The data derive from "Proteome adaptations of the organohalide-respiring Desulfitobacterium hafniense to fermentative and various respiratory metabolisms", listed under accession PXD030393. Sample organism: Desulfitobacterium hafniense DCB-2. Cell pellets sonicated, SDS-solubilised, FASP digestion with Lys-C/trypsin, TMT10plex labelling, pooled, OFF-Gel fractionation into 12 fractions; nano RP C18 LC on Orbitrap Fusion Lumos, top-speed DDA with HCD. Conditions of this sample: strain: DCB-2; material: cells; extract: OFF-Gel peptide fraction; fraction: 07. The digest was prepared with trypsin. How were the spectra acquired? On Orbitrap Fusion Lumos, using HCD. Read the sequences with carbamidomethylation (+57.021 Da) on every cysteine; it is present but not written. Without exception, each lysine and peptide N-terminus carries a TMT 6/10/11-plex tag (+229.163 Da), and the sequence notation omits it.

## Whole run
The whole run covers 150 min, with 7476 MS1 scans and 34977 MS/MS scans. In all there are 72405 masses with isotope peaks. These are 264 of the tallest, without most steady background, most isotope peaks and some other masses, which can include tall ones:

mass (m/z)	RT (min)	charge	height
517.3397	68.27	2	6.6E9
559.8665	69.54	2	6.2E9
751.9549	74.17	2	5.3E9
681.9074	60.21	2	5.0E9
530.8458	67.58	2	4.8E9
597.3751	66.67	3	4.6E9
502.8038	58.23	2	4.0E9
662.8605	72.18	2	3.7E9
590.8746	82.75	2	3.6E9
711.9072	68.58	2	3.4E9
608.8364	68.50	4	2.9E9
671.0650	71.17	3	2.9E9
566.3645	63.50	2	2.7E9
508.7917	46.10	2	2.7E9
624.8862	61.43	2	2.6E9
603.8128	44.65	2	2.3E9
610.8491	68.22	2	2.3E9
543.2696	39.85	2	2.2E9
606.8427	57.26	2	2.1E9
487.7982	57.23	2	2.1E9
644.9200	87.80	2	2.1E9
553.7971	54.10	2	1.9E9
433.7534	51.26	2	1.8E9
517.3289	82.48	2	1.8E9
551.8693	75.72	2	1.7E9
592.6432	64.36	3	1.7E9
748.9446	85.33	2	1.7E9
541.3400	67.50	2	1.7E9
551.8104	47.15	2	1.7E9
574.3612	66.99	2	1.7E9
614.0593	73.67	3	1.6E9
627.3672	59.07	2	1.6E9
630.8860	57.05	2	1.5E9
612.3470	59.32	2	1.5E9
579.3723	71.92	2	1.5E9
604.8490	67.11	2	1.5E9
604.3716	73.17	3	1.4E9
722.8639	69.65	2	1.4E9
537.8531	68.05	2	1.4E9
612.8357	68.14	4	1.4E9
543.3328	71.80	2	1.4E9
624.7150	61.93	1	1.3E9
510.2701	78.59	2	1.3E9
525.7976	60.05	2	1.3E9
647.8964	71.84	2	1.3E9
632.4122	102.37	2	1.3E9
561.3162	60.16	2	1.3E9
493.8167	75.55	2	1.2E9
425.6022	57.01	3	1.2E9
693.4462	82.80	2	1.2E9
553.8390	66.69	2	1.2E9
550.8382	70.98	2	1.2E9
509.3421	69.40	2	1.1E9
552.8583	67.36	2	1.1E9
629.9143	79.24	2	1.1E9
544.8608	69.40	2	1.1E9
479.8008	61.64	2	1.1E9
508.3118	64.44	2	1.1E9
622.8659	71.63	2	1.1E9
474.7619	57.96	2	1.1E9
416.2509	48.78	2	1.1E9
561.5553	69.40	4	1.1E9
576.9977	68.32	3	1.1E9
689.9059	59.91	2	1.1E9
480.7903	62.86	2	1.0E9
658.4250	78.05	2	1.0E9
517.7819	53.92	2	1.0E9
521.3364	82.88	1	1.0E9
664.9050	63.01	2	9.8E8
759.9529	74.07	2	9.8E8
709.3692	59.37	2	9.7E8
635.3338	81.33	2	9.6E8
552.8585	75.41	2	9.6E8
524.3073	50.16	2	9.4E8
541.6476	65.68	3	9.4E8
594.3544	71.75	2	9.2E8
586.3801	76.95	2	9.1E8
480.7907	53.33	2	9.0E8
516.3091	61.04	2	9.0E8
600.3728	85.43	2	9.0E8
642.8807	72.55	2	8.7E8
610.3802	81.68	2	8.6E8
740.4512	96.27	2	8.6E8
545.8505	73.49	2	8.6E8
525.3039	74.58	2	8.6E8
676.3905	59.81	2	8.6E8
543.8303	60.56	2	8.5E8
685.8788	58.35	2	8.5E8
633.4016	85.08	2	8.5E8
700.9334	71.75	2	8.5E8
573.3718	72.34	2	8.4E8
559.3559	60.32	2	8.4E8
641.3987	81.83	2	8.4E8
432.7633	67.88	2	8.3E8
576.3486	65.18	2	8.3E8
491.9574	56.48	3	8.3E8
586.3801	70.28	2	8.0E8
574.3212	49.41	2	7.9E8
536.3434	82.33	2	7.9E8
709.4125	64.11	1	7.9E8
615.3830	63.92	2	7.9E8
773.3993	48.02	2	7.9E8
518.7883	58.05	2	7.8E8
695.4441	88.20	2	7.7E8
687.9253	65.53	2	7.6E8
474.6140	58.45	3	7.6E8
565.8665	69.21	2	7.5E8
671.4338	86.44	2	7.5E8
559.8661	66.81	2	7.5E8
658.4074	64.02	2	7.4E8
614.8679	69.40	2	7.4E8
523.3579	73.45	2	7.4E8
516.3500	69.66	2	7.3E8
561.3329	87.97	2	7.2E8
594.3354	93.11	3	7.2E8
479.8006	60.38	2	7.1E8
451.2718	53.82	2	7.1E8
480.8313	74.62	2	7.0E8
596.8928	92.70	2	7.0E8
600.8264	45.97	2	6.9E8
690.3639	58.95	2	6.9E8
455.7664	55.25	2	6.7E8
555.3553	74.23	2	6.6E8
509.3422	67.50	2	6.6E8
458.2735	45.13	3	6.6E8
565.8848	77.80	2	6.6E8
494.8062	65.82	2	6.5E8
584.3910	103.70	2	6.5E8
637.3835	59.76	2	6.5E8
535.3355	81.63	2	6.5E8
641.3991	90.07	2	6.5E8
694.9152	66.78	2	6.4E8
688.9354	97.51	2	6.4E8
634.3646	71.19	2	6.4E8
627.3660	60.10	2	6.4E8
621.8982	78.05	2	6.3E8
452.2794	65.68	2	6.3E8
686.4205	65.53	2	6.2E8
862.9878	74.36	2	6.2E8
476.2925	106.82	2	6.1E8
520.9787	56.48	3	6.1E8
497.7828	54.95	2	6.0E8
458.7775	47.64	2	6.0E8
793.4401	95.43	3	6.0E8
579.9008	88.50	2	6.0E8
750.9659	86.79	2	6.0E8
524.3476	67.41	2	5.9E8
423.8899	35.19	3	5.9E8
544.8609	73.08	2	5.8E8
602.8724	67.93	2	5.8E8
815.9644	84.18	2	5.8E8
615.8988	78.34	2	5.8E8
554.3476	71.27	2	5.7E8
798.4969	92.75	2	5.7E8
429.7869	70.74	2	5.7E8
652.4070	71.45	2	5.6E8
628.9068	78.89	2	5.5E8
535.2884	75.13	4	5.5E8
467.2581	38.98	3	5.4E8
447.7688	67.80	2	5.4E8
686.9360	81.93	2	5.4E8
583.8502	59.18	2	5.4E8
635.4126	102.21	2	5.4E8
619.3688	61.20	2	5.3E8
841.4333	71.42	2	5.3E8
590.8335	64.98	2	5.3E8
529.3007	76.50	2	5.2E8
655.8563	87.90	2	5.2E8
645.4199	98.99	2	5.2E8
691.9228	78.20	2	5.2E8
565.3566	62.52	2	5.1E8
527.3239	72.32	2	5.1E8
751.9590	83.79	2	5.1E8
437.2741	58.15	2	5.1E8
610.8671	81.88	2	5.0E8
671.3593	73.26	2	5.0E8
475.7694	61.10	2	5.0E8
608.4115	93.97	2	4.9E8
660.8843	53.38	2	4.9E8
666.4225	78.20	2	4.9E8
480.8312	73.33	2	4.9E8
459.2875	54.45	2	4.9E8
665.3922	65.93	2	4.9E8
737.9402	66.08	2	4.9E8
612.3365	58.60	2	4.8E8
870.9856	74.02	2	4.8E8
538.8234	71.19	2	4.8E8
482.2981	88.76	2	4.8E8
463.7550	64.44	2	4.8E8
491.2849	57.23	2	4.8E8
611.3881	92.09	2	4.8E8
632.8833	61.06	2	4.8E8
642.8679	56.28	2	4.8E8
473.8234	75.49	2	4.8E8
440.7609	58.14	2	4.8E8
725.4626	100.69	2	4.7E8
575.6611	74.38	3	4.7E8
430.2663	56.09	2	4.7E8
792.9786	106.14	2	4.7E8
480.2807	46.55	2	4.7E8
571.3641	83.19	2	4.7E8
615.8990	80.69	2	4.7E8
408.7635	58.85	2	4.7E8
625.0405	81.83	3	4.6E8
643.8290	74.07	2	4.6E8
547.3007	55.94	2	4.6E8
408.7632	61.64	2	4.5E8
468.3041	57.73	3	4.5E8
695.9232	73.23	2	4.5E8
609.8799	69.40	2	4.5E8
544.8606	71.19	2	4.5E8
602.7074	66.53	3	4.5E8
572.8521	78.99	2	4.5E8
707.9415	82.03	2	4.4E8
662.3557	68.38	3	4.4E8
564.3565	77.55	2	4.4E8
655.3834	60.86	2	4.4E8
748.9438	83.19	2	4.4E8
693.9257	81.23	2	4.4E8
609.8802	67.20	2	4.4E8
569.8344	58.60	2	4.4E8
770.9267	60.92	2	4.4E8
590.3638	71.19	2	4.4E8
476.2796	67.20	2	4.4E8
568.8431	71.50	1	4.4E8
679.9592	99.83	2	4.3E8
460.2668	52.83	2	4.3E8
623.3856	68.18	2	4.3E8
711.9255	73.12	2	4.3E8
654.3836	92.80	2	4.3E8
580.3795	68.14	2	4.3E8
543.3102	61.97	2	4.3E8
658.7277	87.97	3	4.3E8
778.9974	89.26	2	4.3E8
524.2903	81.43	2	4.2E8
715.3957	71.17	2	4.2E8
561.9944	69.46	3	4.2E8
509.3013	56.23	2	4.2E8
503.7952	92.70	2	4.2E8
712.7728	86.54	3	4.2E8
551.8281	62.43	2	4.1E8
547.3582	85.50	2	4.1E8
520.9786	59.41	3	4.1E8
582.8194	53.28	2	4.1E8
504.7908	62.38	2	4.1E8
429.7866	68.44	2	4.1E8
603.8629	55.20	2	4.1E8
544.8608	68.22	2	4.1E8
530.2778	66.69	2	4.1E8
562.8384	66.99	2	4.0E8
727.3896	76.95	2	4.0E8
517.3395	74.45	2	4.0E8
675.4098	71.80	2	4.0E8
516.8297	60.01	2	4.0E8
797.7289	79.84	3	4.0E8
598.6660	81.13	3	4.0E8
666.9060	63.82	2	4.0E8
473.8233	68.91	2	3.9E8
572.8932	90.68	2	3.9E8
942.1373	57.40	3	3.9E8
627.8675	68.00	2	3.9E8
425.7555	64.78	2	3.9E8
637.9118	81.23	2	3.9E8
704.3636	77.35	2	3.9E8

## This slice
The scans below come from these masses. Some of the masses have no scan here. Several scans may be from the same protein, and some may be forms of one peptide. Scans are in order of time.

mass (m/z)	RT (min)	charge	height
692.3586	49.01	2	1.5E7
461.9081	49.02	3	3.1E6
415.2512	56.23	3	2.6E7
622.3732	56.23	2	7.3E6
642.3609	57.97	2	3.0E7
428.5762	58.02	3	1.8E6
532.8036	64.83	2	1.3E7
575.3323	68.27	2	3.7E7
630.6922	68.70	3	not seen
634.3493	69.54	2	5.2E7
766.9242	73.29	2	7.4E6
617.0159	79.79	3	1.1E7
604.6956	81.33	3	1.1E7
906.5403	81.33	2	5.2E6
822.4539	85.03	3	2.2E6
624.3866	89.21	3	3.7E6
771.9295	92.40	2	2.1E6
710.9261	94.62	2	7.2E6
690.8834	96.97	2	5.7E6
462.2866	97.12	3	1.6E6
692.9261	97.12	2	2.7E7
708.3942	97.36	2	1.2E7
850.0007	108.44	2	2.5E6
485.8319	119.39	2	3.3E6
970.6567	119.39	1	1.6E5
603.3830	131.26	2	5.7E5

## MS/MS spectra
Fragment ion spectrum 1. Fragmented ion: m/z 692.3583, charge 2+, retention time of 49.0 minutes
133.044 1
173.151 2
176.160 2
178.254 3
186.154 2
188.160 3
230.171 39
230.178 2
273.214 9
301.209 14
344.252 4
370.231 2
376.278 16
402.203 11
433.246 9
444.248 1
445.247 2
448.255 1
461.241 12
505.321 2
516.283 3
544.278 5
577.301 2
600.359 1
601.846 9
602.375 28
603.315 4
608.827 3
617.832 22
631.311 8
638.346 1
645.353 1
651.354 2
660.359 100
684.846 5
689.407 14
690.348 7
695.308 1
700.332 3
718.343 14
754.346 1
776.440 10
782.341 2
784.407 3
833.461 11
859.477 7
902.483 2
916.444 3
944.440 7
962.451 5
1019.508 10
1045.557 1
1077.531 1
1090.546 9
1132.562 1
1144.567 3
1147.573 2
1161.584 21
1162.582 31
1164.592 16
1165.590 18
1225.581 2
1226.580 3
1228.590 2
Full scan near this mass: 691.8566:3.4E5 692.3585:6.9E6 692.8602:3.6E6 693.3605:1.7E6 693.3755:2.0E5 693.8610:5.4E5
What each peak is:
y1: 376.278
y2: 505.321
y3: 602.375
y4: 689.407
y5: 776.440
b1: 301.209
b2: 461.241
b4: 695.308
b5: 782.341
y6-CH4SO: 859.477
y7-CH4SO: 1019.508
b3-CH4SO: 544.278
b4-CH4SO: 631.311
b5-CH4SO: 718.343
b7-CH4SO: 944.440
a1: 273.214
a2: 433.246
a5: 754.346
parent-CH4SO(2+): 660.359
imm C(cam): 133.044
whole tag: 230.171
Peptide: ACM(+15.99)SSPEK (prob. 0.99)

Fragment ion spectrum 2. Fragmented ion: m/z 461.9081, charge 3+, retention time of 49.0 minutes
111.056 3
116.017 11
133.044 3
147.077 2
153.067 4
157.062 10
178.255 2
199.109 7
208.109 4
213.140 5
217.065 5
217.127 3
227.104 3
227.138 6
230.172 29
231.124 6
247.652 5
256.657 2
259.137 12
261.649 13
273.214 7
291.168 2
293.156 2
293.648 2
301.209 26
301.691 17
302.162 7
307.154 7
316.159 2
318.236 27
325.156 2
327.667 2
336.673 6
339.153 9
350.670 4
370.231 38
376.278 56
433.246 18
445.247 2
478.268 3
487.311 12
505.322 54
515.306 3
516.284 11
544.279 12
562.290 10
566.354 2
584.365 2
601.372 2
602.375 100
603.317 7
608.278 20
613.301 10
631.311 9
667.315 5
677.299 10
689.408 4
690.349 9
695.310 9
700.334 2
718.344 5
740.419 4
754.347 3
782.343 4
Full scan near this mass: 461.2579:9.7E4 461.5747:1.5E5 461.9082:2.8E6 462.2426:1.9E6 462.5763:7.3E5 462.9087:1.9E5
The same neutral mass as scan 1, in a different charge state and at about the same time. The peaks in common include that scan's b1, b4, b5, y1, y2, y3 and y4.
What each peak is:
y1: 376.278
y2: 505.322
y3: 602.375
y3(2+): 301.691
y4: 689.408
b1: 301.209
b3: 608.278
b4: 695.310
b5: 782.343
y2-H2O: 487.311
y3-H2O: 584.365
b3-CH4SO: 544.279
b4-CH4SO: 631.311
b4-H2O: 677.299
b5-CH4SO: 718.344
a1: 273.214
a2: 433.246
a4: 667.315
a5: 754.347
internal PE-CO: 199.109
internal PE: 227.104
imm C(cam): 133.044
whole tag: 230.172
Peptide: ACM(+15.99)SSPEK (prob. 0.99)

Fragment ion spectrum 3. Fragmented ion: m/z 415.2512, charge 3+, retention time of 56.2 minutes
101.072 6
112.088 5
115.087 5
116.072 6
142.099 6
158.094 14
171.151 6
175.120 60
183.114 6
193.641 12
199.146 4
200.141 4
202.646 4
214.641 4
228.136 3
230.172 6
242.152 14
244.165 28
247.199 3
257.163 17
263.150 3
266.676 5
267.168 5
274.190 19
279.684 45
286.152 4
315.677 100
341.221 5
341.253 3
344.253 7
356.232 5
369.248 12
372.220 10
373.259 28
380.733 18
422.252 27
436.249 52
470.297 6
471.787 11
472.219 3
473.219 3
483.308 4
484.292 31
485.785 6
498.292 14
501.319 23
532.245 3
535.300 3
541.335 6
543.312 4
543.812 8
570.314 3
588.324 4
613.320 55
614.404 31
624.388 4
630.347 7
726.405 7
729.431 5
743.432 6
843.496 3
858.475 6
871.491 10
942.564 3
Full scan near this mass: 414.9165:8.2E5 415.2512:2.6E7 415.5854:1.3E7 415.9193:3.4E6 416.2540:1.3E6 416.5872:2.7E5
What each peak is:
y1: 175.120
y2: 274.190
y3: 373.259
y4: 501.319
y5: 614.404
y6: 729.431
y7: 858.475
b1(2+): 193.641
b3: 630.347
b3(2+): 315.677
b4: 743.432
b4(2+): 372.220
b5: 871.491
b5(2+): 436.249
b6(2+): 485.785
y1-NH3: 158.094
y2-NH3: 257.163
y3-NH3: 356.232
y4-H2O: 483.308
y4-NH3: 484.292
b2-NH3: 498.292
b3-NH3: 613.320
b4-NH3: 726.405
a5: 843.496
internal VV-CO: 171.151
internal VV: 199.146
internal QV-CO: 200.141
internal QV: 228.136
internal LQ: 242.152
internal LQV: 341.221
imm Q: 101.072
imm R-NH3: 112.088
whole tag: 230.172
Peptide: REDLQVVR (prob. 0.99)

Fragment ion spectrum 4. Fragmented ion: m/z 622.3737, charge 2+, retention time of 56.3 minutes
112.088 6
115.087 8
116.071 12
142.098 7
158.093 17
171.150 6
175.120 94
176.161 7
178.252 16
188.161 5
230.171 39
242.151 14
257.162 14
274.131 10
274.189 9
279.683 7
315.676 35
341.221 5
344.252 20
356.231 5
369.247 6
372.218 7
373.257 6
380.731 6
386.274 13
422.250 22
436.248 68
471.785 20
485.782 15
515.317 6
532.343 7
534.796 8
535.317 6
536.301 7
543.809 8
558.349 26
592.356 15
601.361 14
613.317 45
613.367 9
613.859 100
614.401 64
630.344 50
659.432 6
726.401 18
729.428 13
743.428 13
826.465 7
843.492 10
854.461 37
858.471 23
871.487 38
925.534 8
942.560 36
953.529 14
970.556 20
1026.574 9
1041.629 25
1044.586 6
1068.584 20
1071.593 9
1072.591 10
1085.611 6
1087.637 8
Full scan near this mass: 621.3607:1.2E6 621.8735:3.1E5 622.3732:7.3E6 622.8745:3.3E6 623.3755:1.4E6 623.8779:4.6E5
The same neutral mass as scan 3, at another charge and at about the same time. The peaks in common include scan 3's b5(2+), b6(2+), y1, y2, y3, y5, y6 and y7.
What each peak is:
y1: 175.120
y2: 274.189
y3: 373.257
y5: 614.401
y6: 729.428
y7: 858.471
b1: 386.274
b2: 515.317
b3: 630.344
b4: 743.428
b4(2+): 372.218
b5: 871.487
b5(2+): 436.248
b6: 970.556
b6(2+): 485.782
b7(2+): 535.317
y1-NH3: 158.093
y2-NH3: 257.162
y3-NH3: 356.231
b3-NH3: 613.317
b4-NH3: 726.401
b5-NH3: 854.461
b6-NH3: 953.529
a5: 843.492
a6: 942.560
parent-H2O(2+): 613.367
parent-NH3(2+): 613.859
internal LQ: 242.151
internal LQV: 341.221
imm R-NH3: 112.088
whole tag: 230.171
Peptide: REDLQVVR (prob. 0.99)

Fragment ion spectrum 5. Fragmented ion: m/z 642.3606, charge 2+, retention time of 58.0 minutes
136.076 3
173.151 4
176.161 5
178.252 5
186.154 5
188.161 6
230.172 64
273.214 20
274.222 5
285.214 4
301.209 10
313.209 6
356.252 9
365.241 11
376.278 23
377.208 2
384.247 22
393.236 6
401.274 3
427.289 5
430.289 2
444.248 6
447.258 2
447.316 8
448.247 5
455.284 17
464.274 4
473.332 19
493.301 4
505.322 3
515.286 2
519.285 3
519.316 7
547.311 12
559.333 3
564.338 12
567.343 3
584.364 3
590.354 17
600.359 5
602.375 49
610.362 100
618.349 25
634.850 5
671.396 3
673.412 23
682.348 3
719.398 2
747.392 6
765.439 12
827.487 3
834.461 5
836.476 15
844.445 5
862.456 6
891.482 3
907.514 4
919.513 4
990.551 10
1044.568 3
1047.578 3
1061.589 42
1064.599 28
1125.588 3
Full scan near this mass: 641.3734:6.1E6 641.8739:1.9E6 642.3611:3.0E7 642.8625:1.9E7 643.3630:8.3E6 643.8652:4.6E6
What each peak is:
y1: 376.278
y2: 473.332
y3: 602.375
y4: 673.412
y6: 891.482
b1: 393.236
b2: 464.274
b4: 682.348
y3-H2O: 584.364
y6-CH4SO: 827.487
b3-CH4SO: 547.311
b4-CH4SO: 618.349
b5-CH4SO: 747.392
b6-CH4SO: 844.445
a1: 365.241
parent-CH4SO(2+): 610.362
imm Y: 136.076
whole tag: 230.172
Peptide: YAM(+15.99)AEPK (prob. 0.99)

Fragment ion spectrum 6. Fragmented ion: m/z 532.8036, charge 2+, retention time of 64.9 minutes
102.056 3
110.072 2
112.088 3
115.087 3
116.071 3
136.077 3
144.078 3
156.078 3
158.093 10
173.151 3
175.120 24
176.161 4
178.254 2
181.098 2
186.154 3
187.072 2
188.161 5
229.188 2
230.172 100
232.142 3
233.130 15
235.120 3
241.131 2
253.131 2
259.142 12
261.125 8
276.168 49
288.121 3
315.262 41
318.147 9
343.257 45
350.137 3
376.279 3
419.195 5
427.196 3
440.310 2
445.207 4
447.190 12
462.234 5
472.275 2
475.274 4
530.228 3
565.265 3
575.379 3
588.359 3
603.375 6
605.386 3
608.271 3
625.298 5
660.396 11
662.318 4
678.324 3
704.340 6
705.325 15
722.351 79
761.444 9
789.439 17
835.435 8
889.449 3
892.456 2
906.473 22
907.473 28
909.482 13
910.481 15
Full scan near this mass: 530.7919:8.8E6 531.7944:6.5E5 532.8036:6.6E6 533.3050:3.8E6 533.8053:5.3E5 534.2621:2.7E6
What each peak is:
y1: 175.120
y2: 276.168
y4: 462.234
y5: 625.298
y6: 722.351
b1: 343.257
b2: 440.310
b3: 603.375
b4: 660.396
b5: 789.439
y1-NH3: 158.093
y2-NH3: 259.142
y4-NH3: 445.207
y5-NH3: 608.271
y6-H2O: 704.340
y6-NH3: 705.325
a1: 315.262
a3: 575.379
a5: 761.444
internal GE: 187.072
internal PY-CO: 233.130
internal PY: 261.125
internal GET: 288.121
internal PYG: 318.147
internal YGE: 350.137
internal PYGE: 447.190
imm E: 102.056
imm R-NH3: 112.088
imm Y: 136.077
whole tag: 230.172
Peptide: IPYGETR (prob. 0.99)

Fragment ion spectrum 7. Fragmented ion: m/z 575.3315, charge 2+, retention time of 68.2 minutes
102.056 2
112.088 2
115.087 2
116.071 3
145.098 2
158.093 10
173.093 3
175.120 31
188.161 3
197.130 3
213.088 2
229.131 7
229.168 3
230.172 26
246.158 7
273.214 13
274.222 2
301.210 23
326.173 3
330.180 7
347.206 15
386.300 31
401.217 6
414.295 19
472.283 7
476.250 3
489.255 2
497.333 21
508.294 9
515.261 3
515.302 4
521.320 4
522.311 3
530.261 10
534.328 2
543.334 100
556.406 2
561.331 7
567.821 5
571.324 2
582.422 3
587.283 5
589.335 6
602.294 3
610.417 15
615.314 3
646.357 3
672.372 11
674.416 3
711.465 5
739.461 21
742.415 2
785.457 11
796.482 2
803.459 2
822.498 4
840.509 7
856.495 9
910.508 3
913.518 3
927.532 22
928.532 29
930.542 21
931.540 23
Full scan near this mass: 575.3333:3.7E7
What each peak is:
y1: 175.120
y2: 246.158
y3: 347.206
y4: 476.250
y5: 589.335
b1: 301.210
b2: 414.295
b3: 561.331
b4: 674.416
b5: 803.459
y1-NH3: 158.093
y2-NH3: 229.131
y3-NH3: 330.180
y5-H2O: 571.324
y6-CH4SO: 672.372
y7-CH4SO: 785.457
b3-CH4SO: 497.333
b4-CH4SO: 610.417
b5-CH4SO: 739.461
b6-CH4SO: 840.509
a1: 273.214
a2: 386.300
parent-CH4SO(2+): 543.334
imm E: 102.056
imm R-NH3: 112.088
whole tag: 230.172
Peptide: AIM(+15.99)LETAR (prob. 0.99)

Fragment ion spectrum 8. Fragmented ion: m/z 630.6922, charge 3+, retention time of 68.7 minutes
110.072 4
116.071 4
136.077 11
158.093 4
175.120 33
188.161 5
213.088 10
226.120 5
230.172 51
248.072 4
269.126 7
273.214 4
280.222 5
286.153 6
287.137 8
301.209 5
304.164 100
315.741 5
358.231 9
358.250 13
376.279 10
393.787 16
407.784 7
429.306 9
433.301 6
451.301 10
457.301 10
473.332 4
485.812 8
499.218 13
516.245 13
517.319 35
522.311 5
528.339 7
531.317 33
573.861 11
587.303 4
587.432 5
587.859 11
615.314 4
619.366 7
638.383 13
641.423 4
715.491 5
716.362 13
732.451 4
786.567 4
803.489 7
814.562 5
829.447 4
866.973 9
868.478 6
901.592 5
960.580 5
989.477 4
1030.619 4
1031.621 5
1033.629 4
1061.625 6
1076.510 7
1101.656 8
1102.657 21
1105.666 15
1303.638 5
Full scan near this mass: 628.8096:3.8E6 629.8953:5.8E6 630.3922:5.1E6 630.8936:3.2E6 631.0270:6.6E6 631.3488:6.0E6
What each peak is:
y1: 175.120
y2: 304.164
y4: 516.245
y5: 615.314
y6: 716.362
y7: 829.447
y8: 989.477
y9: 1076.510
y12: 1303.638
b1: 587.432
b3: 715.491
b3(2+): 358.250
b4: 814.562
b4(2+): 407.784
b5: 901.592
b5(2+): 451.301
b6: 1061.625
b6(2+): 531.317
b7(2+): 587.859
b8(2+): 638.383
y1-NH3: 158.093
y2-H2O: 286.153
y2-NH3: 287.137
y4-NH3: 499.218
b6-H2O(2+): 522.311
a4: 786.567
a6: 1033.629
internal PD: 213.088
internal SC: 248.072
whole tag: 230.172
Peptide: KAGVSCITVPDER (prob. 0.99)

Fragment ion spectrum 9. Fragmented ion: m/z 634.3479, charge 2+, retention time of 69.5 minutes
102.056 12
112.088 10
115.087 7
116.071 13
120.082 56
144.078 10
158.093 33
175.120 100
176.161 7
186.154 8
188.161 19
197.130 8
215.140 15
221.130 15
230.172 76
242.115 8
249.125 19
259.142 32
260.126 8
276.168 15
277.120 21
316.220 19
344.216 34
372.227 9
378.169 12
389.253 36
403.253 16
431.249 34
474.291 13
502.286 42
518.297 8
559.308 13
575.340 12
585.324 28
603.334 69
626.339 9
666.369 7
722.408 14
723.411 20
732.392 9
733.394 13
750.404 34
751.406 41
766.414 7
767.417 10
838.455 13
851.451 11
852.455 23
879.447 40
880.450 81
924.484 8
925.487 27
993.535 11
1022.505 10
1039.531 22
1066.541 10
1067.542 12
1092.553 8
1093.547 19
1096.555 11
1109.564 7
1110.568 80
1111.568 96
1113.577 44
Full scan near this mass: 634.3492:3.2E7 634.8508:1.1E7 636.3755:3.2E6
What each peak is:
y1: 175.120
y2: 276.168
y3: 389.253
y4: 518.297
y6: 766.414
y8: 924.484
b1: 344.216
b2: 431.249
b3: 502.286
b4: 603.334
b5: 750.404
b6: 879.447
y1-NH3: 158.093
y2-NH3: 259.142
y3-NH3: 372.227
b4-H2O: 585.324
b5-H2O: 732.392
a1: 316.220
a2: 403.253
a3: 474.291
a4: 575.340
a5: 722.408
a6: 851.451
internal LT-H2O: 197.130
internal LT: 215.140
internal TF-CO: 221.130
internal SAT-H2O: 242.115
internal TF: 249.125
internal SAT: 260.126
internal FE: 277.120
internal TFE: 378.169
imm E: 102.056
imm R-NH3: 112.088
imm F: 120.082
whole tag: 230.172
Peptide: NSATFELTR (prob. 0.99)

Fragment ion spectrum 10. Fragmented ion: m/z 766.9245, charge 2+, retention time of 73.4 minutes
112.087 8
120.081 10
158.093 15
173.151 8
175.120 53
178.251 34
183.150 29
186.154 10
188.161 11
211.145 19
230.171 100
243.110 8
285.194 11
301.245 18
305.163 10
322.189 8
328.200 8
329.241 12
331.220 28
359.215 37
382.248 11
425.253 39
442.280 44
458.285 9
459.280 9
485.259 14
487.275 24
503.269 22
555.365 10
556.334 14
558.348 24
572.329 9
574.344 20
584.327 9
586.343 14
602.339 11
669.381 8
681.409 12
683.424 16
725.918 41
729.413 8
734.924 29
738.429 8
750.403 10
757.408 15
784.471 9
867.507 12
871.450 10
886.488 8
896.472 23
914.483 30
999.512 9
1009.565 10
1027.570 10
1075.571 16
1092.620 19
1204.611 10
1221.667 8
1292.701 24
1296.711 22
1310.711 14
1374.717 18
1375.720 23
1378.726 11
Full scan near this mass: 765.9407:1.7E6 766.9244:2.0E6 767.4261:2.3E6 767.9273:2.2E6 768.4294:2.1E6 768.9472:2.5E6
What each peak is:
y1: 175.120
y2: 322.189
y9: 1075.571
y10: 1204.611
b1: 329.241
b2: 458.285
b3: 572.329
b5: 757.408
b6: 871.450
b7: 999.512
y1-NH3: 158.093
y2-NH3: 305.163
a1: 301.245
a5: 729.413
imm R-NH3: 112.087
imm F: 120.081
whole tag: 230.171
Peptide: VENGQNQIVFR (prob. 0.90)

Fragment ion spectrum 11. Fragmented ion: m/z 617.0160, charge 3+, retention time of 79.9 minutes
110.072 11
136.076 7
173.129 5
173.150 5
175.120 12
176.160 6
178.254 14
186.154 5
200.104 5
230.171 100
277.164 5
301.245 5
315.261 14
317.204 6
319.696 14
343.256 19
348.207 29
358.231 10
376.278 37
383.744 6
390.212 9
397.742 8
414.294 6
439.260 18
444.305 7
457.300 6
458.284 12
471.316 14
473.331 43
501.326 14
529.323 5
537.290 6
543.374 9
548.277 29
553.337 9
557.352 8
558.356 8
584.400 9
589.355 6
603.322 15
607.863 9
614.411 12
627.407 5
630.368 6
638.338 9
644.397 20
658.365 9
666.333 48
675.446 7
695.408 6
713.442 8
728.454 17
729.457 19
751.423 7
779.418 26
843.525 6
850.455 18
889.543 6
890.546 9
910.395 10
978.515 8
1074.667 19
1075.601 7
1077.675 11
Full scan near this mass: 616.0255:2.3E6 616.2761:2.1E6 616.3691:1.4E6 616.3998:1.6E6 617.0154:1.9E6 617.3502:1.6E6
What each peak is:
y1: 376.278
y2: 473.331
y4: 644.397
b1: 317.204
b3: 537.290
b4: 666.333
b5: 779.418
b6: 850.455
b7: 978.515
a4: 638.338
a5: 751.423
imm Y: 136.076
whole tag: 230.171
Peptide: SYGEIAQNIGNPK (prob. 0.99)

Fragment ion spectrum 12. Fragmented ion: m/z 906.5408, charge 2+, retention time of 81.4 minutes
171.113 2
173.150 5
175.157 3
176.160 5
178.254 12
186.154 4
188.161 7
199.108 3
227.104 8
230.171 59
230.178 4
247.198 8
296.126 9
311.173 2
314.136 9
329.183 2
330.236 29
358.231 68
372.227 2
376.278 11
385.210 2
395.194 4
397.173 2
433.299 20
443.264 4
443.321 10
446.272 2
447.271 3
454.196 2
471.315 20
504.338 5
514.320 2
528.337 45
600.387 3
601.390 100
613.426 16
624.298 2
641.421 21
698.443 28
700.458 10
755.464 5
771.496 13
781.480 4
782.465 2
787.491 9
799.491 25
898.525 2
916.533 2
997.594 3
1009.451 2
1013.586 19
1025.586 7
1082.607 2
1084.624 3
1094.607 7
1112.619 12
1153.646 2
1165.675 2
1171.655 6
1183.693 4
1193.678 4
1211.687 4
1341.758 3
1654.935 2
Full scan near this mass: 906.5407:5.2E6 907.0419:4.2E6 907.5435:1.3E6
What each peak is:
y1: 376.278
y2: 433.299
y3: 504.338
y4: 601.390
y5: 700.458
y6: 787.491
y7: 916.533
y8: 1013.586
y10: 1171.655
y12: 1341.758
b1: 358.231
b2: 471.315
b3: 528.337
b4: 641.421
b5: 698.443
b6: 799.491
b8: 1025.586
b9: 1112.619
b10: 1211.687
y7-H2O: 898.525
y10-H2O: 1153.646
b6-H2O: 781.480
b6-NH3: 782.465
b9-H2O: 1094.607
b10-H2O: 1193.678
a1: 330.236
a2: 443.321
a4: 613.426
a6: 771.496
a8: 997.594
a9: 1084.624
a10: 1183.693
internal IG: 171.113
internal TP: 199.108
internal PE: 227.104
internal PES-H2O: 296.126
internal PES: 314.136
internal GIGT: 329.183
whole tag: 230.171
Peptide: QIGIGTPESVPAGK (prob. 0.99)

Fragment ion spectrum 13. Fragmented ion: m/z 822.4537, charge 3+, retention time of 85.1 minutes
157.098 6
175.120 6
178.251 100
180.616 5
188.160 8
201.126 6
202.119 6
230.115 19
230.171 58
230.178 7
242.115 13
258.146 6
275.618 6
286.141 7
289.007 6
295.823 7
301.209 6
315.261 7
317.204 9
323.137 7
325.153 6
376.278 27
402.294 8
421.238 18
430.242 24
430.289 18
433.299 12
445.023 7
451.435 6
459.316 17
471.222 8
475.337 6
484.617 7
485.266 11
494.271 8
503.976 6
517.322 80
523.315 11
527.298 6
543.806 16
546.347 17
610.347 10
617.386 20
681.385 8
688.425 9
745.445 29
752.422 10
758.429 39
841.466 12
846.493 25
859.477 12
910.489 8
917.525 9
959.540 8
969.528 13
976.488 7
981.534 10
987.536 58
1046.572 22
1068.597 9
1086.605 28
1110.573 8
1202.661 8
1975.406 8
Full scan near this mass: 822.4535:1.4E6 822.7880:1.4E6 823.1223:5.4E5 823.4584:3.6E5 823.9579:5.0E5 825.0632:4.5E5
What each peak is:
y1: 376.278
y2: 523.315
y3: 610.347
y4: 681.385
y5: 752.422
y7: 910.489
y8: 981.534
y9: 1110.573
b1: 317.204
b2: 430.289
b3: 517.322
b5: 758.429
b6: 859.477
b7: 987.536
b8: 1086.605
y2-CH4SO: 459.316
y3-CH4SO: 546.347
y4-CH4SO: 617.386
y5-CH4SO: 688.425
y6-CH4SO: 745.445
y7-CH4SO: 846.493
y8-CH4SO: 917.525
y9-CH4SO: 1046.572
y11-CH4SO: 1202.661
b6-H2O: 841.466
b7-H2O: 969.528
b8-H2O: 1068.597
a2: 402.294
a7: 959.540
internal ATG: 230.115
internal GVE: 286.141
internal P(+15.99)QTQ: 471.222
whole tag: 230.171
Peptide: SLSP(+15.99)QTQVIGVEATGAASM(+15.99)K (prob. 0.75)

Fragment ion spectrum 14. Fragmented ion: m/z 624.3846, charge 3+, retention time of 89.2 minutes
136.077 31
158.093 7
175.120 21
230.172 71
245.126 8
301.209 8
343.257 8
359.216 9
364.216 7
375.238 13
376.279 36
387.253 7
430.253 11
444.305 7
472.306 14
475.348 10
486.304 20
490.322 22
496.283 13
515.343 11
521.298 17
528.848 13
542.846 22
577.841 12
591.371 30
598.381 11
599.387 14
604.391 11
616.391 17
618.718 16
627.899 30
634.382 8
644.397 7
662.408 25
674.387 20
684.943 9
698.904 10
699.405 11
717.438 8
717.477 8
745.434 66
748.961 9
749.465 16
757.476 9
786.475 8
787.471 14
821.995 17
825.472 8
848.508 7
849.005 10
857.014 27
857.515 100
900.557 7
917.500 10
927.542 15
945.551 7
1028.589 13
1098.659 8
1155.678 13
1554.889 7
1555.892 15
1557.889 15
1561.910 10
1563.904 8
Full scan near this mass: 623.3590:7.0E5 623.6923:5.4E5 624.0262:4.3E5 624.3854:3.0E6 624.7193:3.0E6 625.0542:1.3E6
What each peak is:
y1: 175.120
y3: 375.238
y6: 674.387
y7: 787.471
y8: 900.557
y10: 1098.659
y11: 1155.678
b1: 359.216
b3(2+): 387.253
b5(2+): 486.304
b6(2+): 542.846
b7(2+): 599.387
b8(2+): 627.899
b10(2+): 748.961
y1-NH3: 158.093
y2-NH3: 245.126
parent-NH3(3+): 618.718
whole tag: 230.172
b10(2+) M+1: 749.465
Peptide: EKGPTLIGIELSR (prob. 0.99)

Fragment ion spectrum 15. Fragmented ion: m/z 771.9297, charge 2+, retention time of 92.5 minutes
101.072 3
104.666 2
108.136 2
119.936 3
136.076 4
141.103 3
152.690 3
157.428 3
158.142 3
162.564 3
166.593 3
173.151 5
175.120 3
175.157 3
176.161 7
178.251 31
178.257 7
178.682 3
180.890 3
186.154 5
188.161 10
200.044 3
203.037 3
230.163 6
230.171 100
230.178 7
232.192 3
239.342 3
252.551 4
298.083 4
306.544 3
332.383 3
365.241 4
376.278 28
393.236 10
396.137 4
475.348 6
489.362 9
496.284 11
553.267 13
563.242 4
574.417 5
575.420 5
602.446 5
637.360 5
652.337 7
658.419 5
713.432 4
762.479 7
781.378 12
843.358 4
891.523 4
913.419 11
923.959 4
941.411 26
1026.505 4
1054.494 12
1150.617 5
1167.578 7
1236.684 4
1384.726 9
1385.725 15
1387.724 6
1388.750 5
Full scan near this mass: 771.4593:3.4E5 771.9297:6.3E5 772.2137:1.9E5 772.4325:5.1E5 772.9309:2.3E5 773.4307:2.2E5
What each peak is:
y1: 376.278
y2: 489.362
y3: 602.446
y4: 762.479
y5: 891.523
y7: 1150.617
b1: 393.236
b2: 553.267
b3: 652.337
b4: 781.378
b5: 941.411
b6: 1054.494
b7: 1167.578
a1: 365.241
a5: 913.419
a6: 1026.505
imm Y: 136.076
whole tag: 230.171
Peptide: YCVECILK (prob. 0.99)

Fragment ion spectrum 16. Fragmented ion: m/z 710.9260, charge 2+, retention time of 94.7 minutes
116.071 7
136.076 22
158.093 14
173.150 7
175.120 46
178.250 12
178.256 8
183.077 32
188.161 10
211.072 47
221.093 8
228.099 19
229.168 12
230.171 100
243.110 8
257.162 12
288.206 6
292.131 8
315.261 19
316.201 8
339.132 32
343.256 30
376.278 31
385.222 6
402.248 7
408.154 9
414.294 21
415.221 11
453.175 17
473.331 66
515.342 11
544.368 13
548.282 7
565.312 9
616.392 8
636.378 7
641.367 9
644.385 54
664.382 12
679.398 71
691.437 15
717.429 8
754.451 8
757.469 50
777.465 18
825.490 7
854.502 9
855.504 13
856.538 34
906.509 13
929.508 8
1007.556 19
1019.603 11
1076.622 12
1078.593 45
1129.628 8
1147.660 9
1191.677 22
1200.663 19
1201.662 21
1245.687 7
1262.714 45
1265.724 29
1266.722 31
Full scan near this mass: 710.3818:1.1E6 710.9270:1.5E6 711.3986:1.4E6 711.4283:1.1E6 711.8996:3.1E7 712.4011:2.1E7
What each peak is:
y1: 175.120
y4: 402.248
y5: 565.312
y6: 664.382
y7: 777.465
y8: 906.509
y9: 1007.556
y10: 1078.593
b1: 343.256
b2: 414.294
b3: 515.342
b4: 644.385
b5: 757.469
b6: 856.538
b7: 1019.603
b8: 1076.622
b9: 1147.660
y1-NH3: 158.093
y2-NH3: 257.162
y4-NH3: 385.222
y5-NH3: 548.282
a1: 315.261
a4: 616.392
internal YGA: 292.131
internal ATEI: 415.221
imm Y: 136.076
whole tag: 230.171
Peptide: LATEIVYGAVR (prob. 0.99)

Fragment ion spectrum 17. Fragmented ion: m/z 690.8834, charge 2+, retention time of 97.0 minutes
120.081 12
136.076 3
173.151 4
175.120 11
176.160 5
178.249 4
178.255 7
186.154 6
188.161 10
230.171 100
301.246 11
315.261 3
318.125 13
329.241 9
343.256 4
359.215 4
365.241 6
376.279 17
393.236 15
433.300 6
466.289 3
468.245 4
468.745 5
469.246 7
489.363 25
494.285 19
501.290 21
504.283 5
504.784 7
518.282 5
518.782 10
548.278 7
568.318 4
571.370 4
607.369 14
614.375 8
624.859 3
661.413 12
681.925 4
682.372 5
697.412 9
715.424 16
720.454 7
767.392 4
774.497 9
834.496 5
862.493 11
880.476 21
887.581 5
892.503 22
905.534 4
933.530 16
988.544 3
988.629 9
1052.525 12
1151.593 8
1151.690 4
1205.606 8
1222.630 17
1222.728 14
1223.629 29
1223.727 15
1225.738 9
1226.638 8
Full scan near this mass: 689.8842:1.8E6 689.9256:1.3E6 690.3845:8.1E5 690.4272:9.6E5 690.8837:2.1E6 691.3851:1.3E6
What each peak is:
y1: 175.120
y6: 767.392
y7: 880.476
y9: 1052.525
b1: 329.241
b3: 501.290
b4: 614.375
b5: 715.424
b6: 862.493
b7: 933.530
y2-NH3: 318.125
b5-H2O: 697.412
a1: 301.246
a6: 834.496
a7: 905.534
parent-NH3(2+): 682.372
imm F: 120.081
whole tag: 230.171
Peptide: VGDLTFAICR (prob. 0.99)

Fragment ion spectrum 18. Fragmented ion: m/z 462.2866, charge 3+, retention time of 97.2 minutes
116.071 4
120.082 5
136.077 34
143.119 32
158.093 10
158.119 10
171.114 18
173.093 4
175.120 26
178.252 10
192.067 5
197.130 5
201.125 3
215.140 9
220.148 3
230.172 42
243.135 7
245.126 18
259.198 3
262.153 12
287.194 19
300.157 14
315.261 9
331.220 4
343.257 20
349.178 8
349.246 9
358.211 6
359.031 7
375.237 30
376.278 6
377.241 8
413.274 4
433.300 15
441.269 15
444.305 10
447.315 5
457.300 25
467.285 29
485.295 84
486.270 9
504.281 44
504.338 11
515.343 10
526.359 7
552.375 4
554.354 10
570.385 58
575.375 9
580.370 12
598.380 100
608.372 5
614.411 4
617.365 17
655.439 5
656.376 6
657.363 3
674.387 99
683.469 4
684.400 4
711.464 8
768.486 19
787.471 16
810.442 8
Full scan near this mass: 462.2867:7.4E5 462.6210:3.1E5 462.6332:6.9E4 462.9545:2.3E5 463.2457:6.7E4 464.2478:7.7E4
Relative to scan 14, this peptide measures about 486.29 Da lighter. Recurring here: that scan's y1, y3, y6 and y7.
What each peak is:
y1: 175.120
y2: 262.153
y3: 375.237
y4: 504.281
y5: 617.365
y6: 674.387
y7: 787.471
b1: 287.194
b3: 485.295
b4: 598.380
b5: 711.464
b6: 768.486
y1-NH3: 158.093
y2-NH3: 245.126
y3-NH3: 358.211
y4-H2O: 486.270
y6-H2O: 656.376
y6-NH3: 657.363
b3-H2O: 467.285
b4-H2O: 580.370
a1: 259.198
a3: 457.300
a4: 570.385
a5: 683.469
internal IG-CO: 143.119
internal IG: 171.114
internal TL-H2O: 197.130
internal LS: 201.125
internal TL: 215.140
internal IE: 243.135
internal GIE: 300.157
whole tag: 230.172
Peptide: GPTLIGIELSR (prob. 0.99)

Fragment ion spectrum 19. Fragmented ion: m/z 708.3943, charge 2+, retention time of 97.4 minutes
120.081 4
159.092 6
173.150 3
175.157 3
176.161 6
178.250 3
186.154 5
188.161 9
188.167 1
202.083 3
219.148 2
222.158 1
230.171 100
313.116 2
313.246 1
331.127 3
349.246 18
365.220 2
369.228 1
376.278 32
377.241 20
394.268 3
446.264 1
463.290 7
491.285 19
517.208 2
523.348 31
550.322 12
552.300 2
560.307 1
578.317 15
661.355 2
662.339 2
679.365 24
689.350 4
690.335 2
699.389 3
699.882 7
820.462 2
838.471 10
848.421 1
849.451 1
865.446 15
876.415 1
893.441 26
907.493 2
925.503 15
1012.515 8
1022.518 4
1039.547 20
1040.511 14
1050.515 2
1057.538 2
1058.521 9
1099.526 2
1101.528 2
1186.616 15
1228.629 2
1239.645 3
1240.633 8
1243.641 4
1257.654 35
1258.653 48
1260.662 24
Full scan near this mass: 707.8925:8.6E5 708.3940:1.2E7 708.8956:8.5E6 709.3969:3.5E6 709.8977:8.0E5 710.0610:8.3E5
What each peak is:
y1: 376.278
y2: 523.348
y4: 838.471
y5: 925.503
y6: 1039.547
b1: 377.241
b2: 491.285
b3: 578.317
b5: 893.441
b6: 1040.511
y4-H2O: 820.462
y5-H2O: 907.493
y6-NH3: 1022.518
b3-H2O: 560.307
b4-H2O: 689.350
b4-NH3: 690.335
b5-NH3: 876.415
a1: 349.246
a2: 463.290
a3: 550.322
a5: 865.446
a6: 1012.515
parent-H2O(2+): 699.389
parent-NH3(2+): 699.882
internal NS: 202.083
internal NSE-H2O: 313.116
internal NSE: 331.127
internal NSEW: 517.208
imm F: 120.081
imm W: 159.092
whole tag: 230.171
Peptide: FNSEWFK (prob. 0.99)

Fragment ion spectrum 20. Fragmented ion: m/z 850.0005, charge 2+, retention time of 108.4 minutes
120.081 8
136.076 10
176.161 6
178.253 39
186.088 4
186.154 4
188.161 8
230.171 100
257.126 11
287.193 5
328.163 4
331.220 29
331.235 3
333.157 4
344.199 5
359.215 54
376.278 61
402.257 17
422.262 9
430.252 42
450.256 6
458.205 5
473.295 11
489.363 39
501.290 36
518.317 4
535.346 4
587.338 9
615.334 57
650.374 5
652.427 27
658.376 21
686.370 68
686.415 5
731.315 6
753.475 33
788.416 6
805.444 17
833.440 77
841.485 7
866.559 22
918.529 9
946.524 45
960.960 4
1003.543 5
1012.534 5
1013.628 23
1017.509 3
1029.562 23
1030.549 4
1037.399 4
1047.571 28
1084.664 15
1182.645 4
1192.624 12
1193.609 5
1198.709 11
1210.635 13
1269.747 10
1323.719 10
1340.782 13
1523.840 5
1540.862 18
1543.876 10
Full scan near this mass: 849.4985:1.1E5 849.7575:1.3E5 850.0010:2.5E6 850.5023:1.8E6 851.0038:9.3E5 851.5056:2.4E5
What each peak is:
y1: 376.278
y2: 489.363
y3: 652.427
y4: 753.475
y5: 866.559
y6: 1013.628
y7: 1084.664
y8: 1198.709
y9: 1269.747
y10: 1340.782
b1: 359.215
b2: 430.252
b3: 501.290
b4: 615.334
b5: 686.370
b6: 833.440
b7: 946.524
b8: 1047.571
b9: 1210.635
b10: 1323.719
b8-H2O: 1029.562
b8-NH3: 1030.549
b9-H2O: 1192.624
b9-NH3: 1193.609
a1: 331.220
a2: 402.257
a3: 473.295
a4: 587.338
a5: 658.376
a6: 805.444
a7: 918.529
a9: 1182.645
parent-NH3(2+): 841.485
internal AN: 186.088
internal AAN: 257.126
internal AANA: 328.163
internal NAF: 333.157
imm F: 120.081
imm Y: 136.076
whole tag: 230.171
Peptide: EAANAFLTYLK (prob. 0.99)

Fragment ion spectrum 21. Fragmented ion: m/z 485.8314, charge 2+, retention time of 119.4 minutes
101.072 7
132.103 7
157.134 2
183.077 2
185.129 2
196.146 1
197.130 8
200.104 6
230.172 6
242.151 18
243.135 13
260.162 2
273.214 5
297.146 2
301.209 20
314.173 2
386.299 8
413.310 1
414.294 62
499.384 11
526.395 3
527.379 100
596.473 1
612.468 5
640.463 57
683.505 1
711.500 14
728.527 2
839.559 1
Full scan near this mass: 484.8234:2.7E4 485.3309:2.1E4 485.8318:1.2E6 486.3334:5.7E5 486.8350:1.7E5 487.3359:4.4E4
What each peak is:
y1: 132.103
y2: 260.162
b1: 301.209
b2: 414.294
b3: 527.379
b4: 640.463
b5: 711.500
b6: 839.559
y2-H2O: 242.151
y2-NH3: 243.135
y3-NH3: 314.173
a1: 273.214
a2: 386.299
a3: 499.384
a4: 612.468
a5: 683.505
internal LA-CO: 157.134
internal LA: 185.129
internal AQ: 200.104
imm Q: 101.072
whole tag: 230.172
Peptide: ALILAQL (prob. 0.99)

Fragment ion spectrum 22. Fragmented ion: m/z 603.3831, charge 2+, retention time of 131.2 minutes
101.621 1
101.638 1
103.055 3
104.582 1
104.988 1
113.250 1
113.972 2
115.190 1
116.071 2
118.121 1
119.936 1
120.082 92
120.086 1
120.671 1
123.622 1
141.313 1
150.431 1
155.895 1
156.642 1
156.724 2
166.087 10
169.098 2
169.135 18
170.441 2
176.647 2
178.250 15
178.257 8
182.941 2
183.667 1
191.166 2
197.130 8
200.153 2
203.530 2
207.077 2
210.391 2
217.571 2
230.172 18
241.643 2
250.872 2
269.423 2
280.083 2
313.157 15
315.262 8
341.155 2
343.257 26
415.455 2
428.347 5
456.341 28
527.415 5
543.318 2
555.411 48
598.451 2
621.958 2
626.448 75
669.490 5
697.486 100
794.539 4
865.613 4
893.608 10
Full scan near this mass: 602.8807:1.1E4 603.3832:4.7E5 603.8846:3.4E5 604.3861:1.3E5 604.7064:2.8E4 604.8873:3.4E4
What each peak is:
y1: 166.087
y2: 313.157
b1: 343.257
b2: 456.341
b3: 555.411
b4: 626.448
b5: 697.486
b6: 794.539
b7: 893.608
a1: 315.262
a2: 428.347
a3: 527.415
a4: 598.451
a5: 669.490
a7: 865.613
internal AP: 169.098
internal PV-CO: 169.135
internal PV: 197.130
imm F: 120.082
whole tag: 230.172
Peptide: IIVAAPVFF (prob. 0.99)

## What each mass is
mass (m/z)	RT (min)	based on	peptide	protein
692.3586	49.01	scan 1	ACM(+15.99)SSPEK	Radical SAM domain protein (B8FTU8)
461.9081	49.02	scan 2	ACM(+15.99)SSPEK	Radical SAM domain protein (B8FTU8)
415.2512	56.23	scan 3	REDLQVVR	ilvA
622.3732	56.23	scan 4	REDLQVVR	ilvA
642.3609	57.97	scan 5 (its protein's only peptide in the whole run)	YAM(+15.99)AEPK	Na/Pi-cotransporter II-related protein (B8FZF8) (rests on one peptide)
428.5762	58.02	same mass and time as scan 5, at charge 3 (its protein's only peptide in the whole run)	YAM(+15.99)AEPK	Na/Pi-cotransporter II-related protein (B8FZF8) (rests on one peptide)
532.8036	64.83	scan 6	IPYGETR	Methylated-DNA--protein-cysteine methyltransferase (B8G271)
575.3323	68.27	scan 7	AIM(+15.99)LETAR	D-amino-acid transaminase (B8FVN2)
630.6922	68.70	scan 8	KAGVSCITVPDER	D-amino-acid transaminase (B8FVN2)
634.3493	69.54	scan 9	NSATFELTR	Radical SAM domain protein (B8FTU8)
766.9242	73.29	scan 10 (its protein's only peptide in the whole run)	VENGQNQIVFR	Sulfatase (B8G1H8) (rests on one peptide)
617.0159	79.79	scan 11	SYGEIAQNIGNPK	Methylated-DNA--protein-cysteine methyltransferase (B8G271)
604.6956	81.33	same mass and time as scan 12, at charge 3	QIGIGTPESVPAGK	Molybdenum ABC transporter, periplasmic molybdate-binding protein (B8FWR3)
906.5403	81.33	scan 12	QIGIGTPESVPAGK	Molybdenum ABC transporter, periplasmic molybdate-binding protein (B8FWR3)
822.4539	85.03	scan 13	SLSP(+15.99)QTQVIGVEATGAASM(+15.99)K (uncertain)	ilvA, if the peptide is right
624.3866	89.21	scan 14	EKGPTLIGIELSR	ilvA
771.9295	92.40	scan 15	YCVECILK	Glycosyl transferase family 2 (B8FTU6)
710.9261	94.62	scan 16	LATEIVYGAVR	Peptidase M28 (B8FTW6)
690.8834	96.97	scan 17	VGDLTFAICR	ilvA
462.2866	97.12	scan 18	GPTLIGIELSR	ilvA
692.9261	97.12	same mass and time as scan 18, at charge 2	GPTLIGIELSR	ilvA
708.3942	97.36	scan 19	FNSEWFK	Radical SAM domain protein (B8FTU8)
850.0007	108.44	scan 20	EAANAFLTYLK	Molybdenum ABC transporter, periplasmic molybdate-binding protein (B8FWR3)
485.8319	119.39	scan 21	ALILAQL	NADPH-dependent FMN reductase (B8FXC2)
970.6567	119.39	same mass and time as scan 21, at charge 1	ALILAQL	NADPH-dependent FMN reductase (B8FXC2)
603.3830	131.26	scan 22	IIVAAPVFF	NADPH-dependent FMN reductase (B8FXC2)

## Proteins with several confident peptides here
- Scans 1, 2, 9 and 19: 3 peptides of Radical SAM domain protein (Dhaf_4182, B8FTU8). These scans cover residues 63-78 and 294-301 of its 367 residues.
- Scans 3, 4, 14, 17 and 18: 4 peptides of L-threonine dehydratase (ilvA, B8FYH6). These scans cover residues 43-50, 242-251 and 371-383 of its 415 residues. Scan 13 may belong here too.
- Scans 6 and 11: 2 peptides of Methylated-DNA--protein-cysteine methyltransferase (Dhaf_1333, B8G271). These scans cover residues 319-338 of its 391 residues.
- Scans 7 and 8: 2 peptides of D-amino-acid transaminase (Dhaf_4429, B8FVN2). These scans cover residues 131-143 and 217-224 of its 295 residues.
- Scans 12 and 20: 2 peptides of Molybdenum ABC transporter, periplasmic molybdate-binding protein (Dhaf_4560, B8FWR3). These scans cover residues 156-169 and 250-260 of its 279 residues.
- Scans 21 and 22: 2 peptides of NADPH-dependent FMN reductase (Dhaf_2817, B8FXC2). These scans cover residues 80-88 and 188-194 of its 194 residues.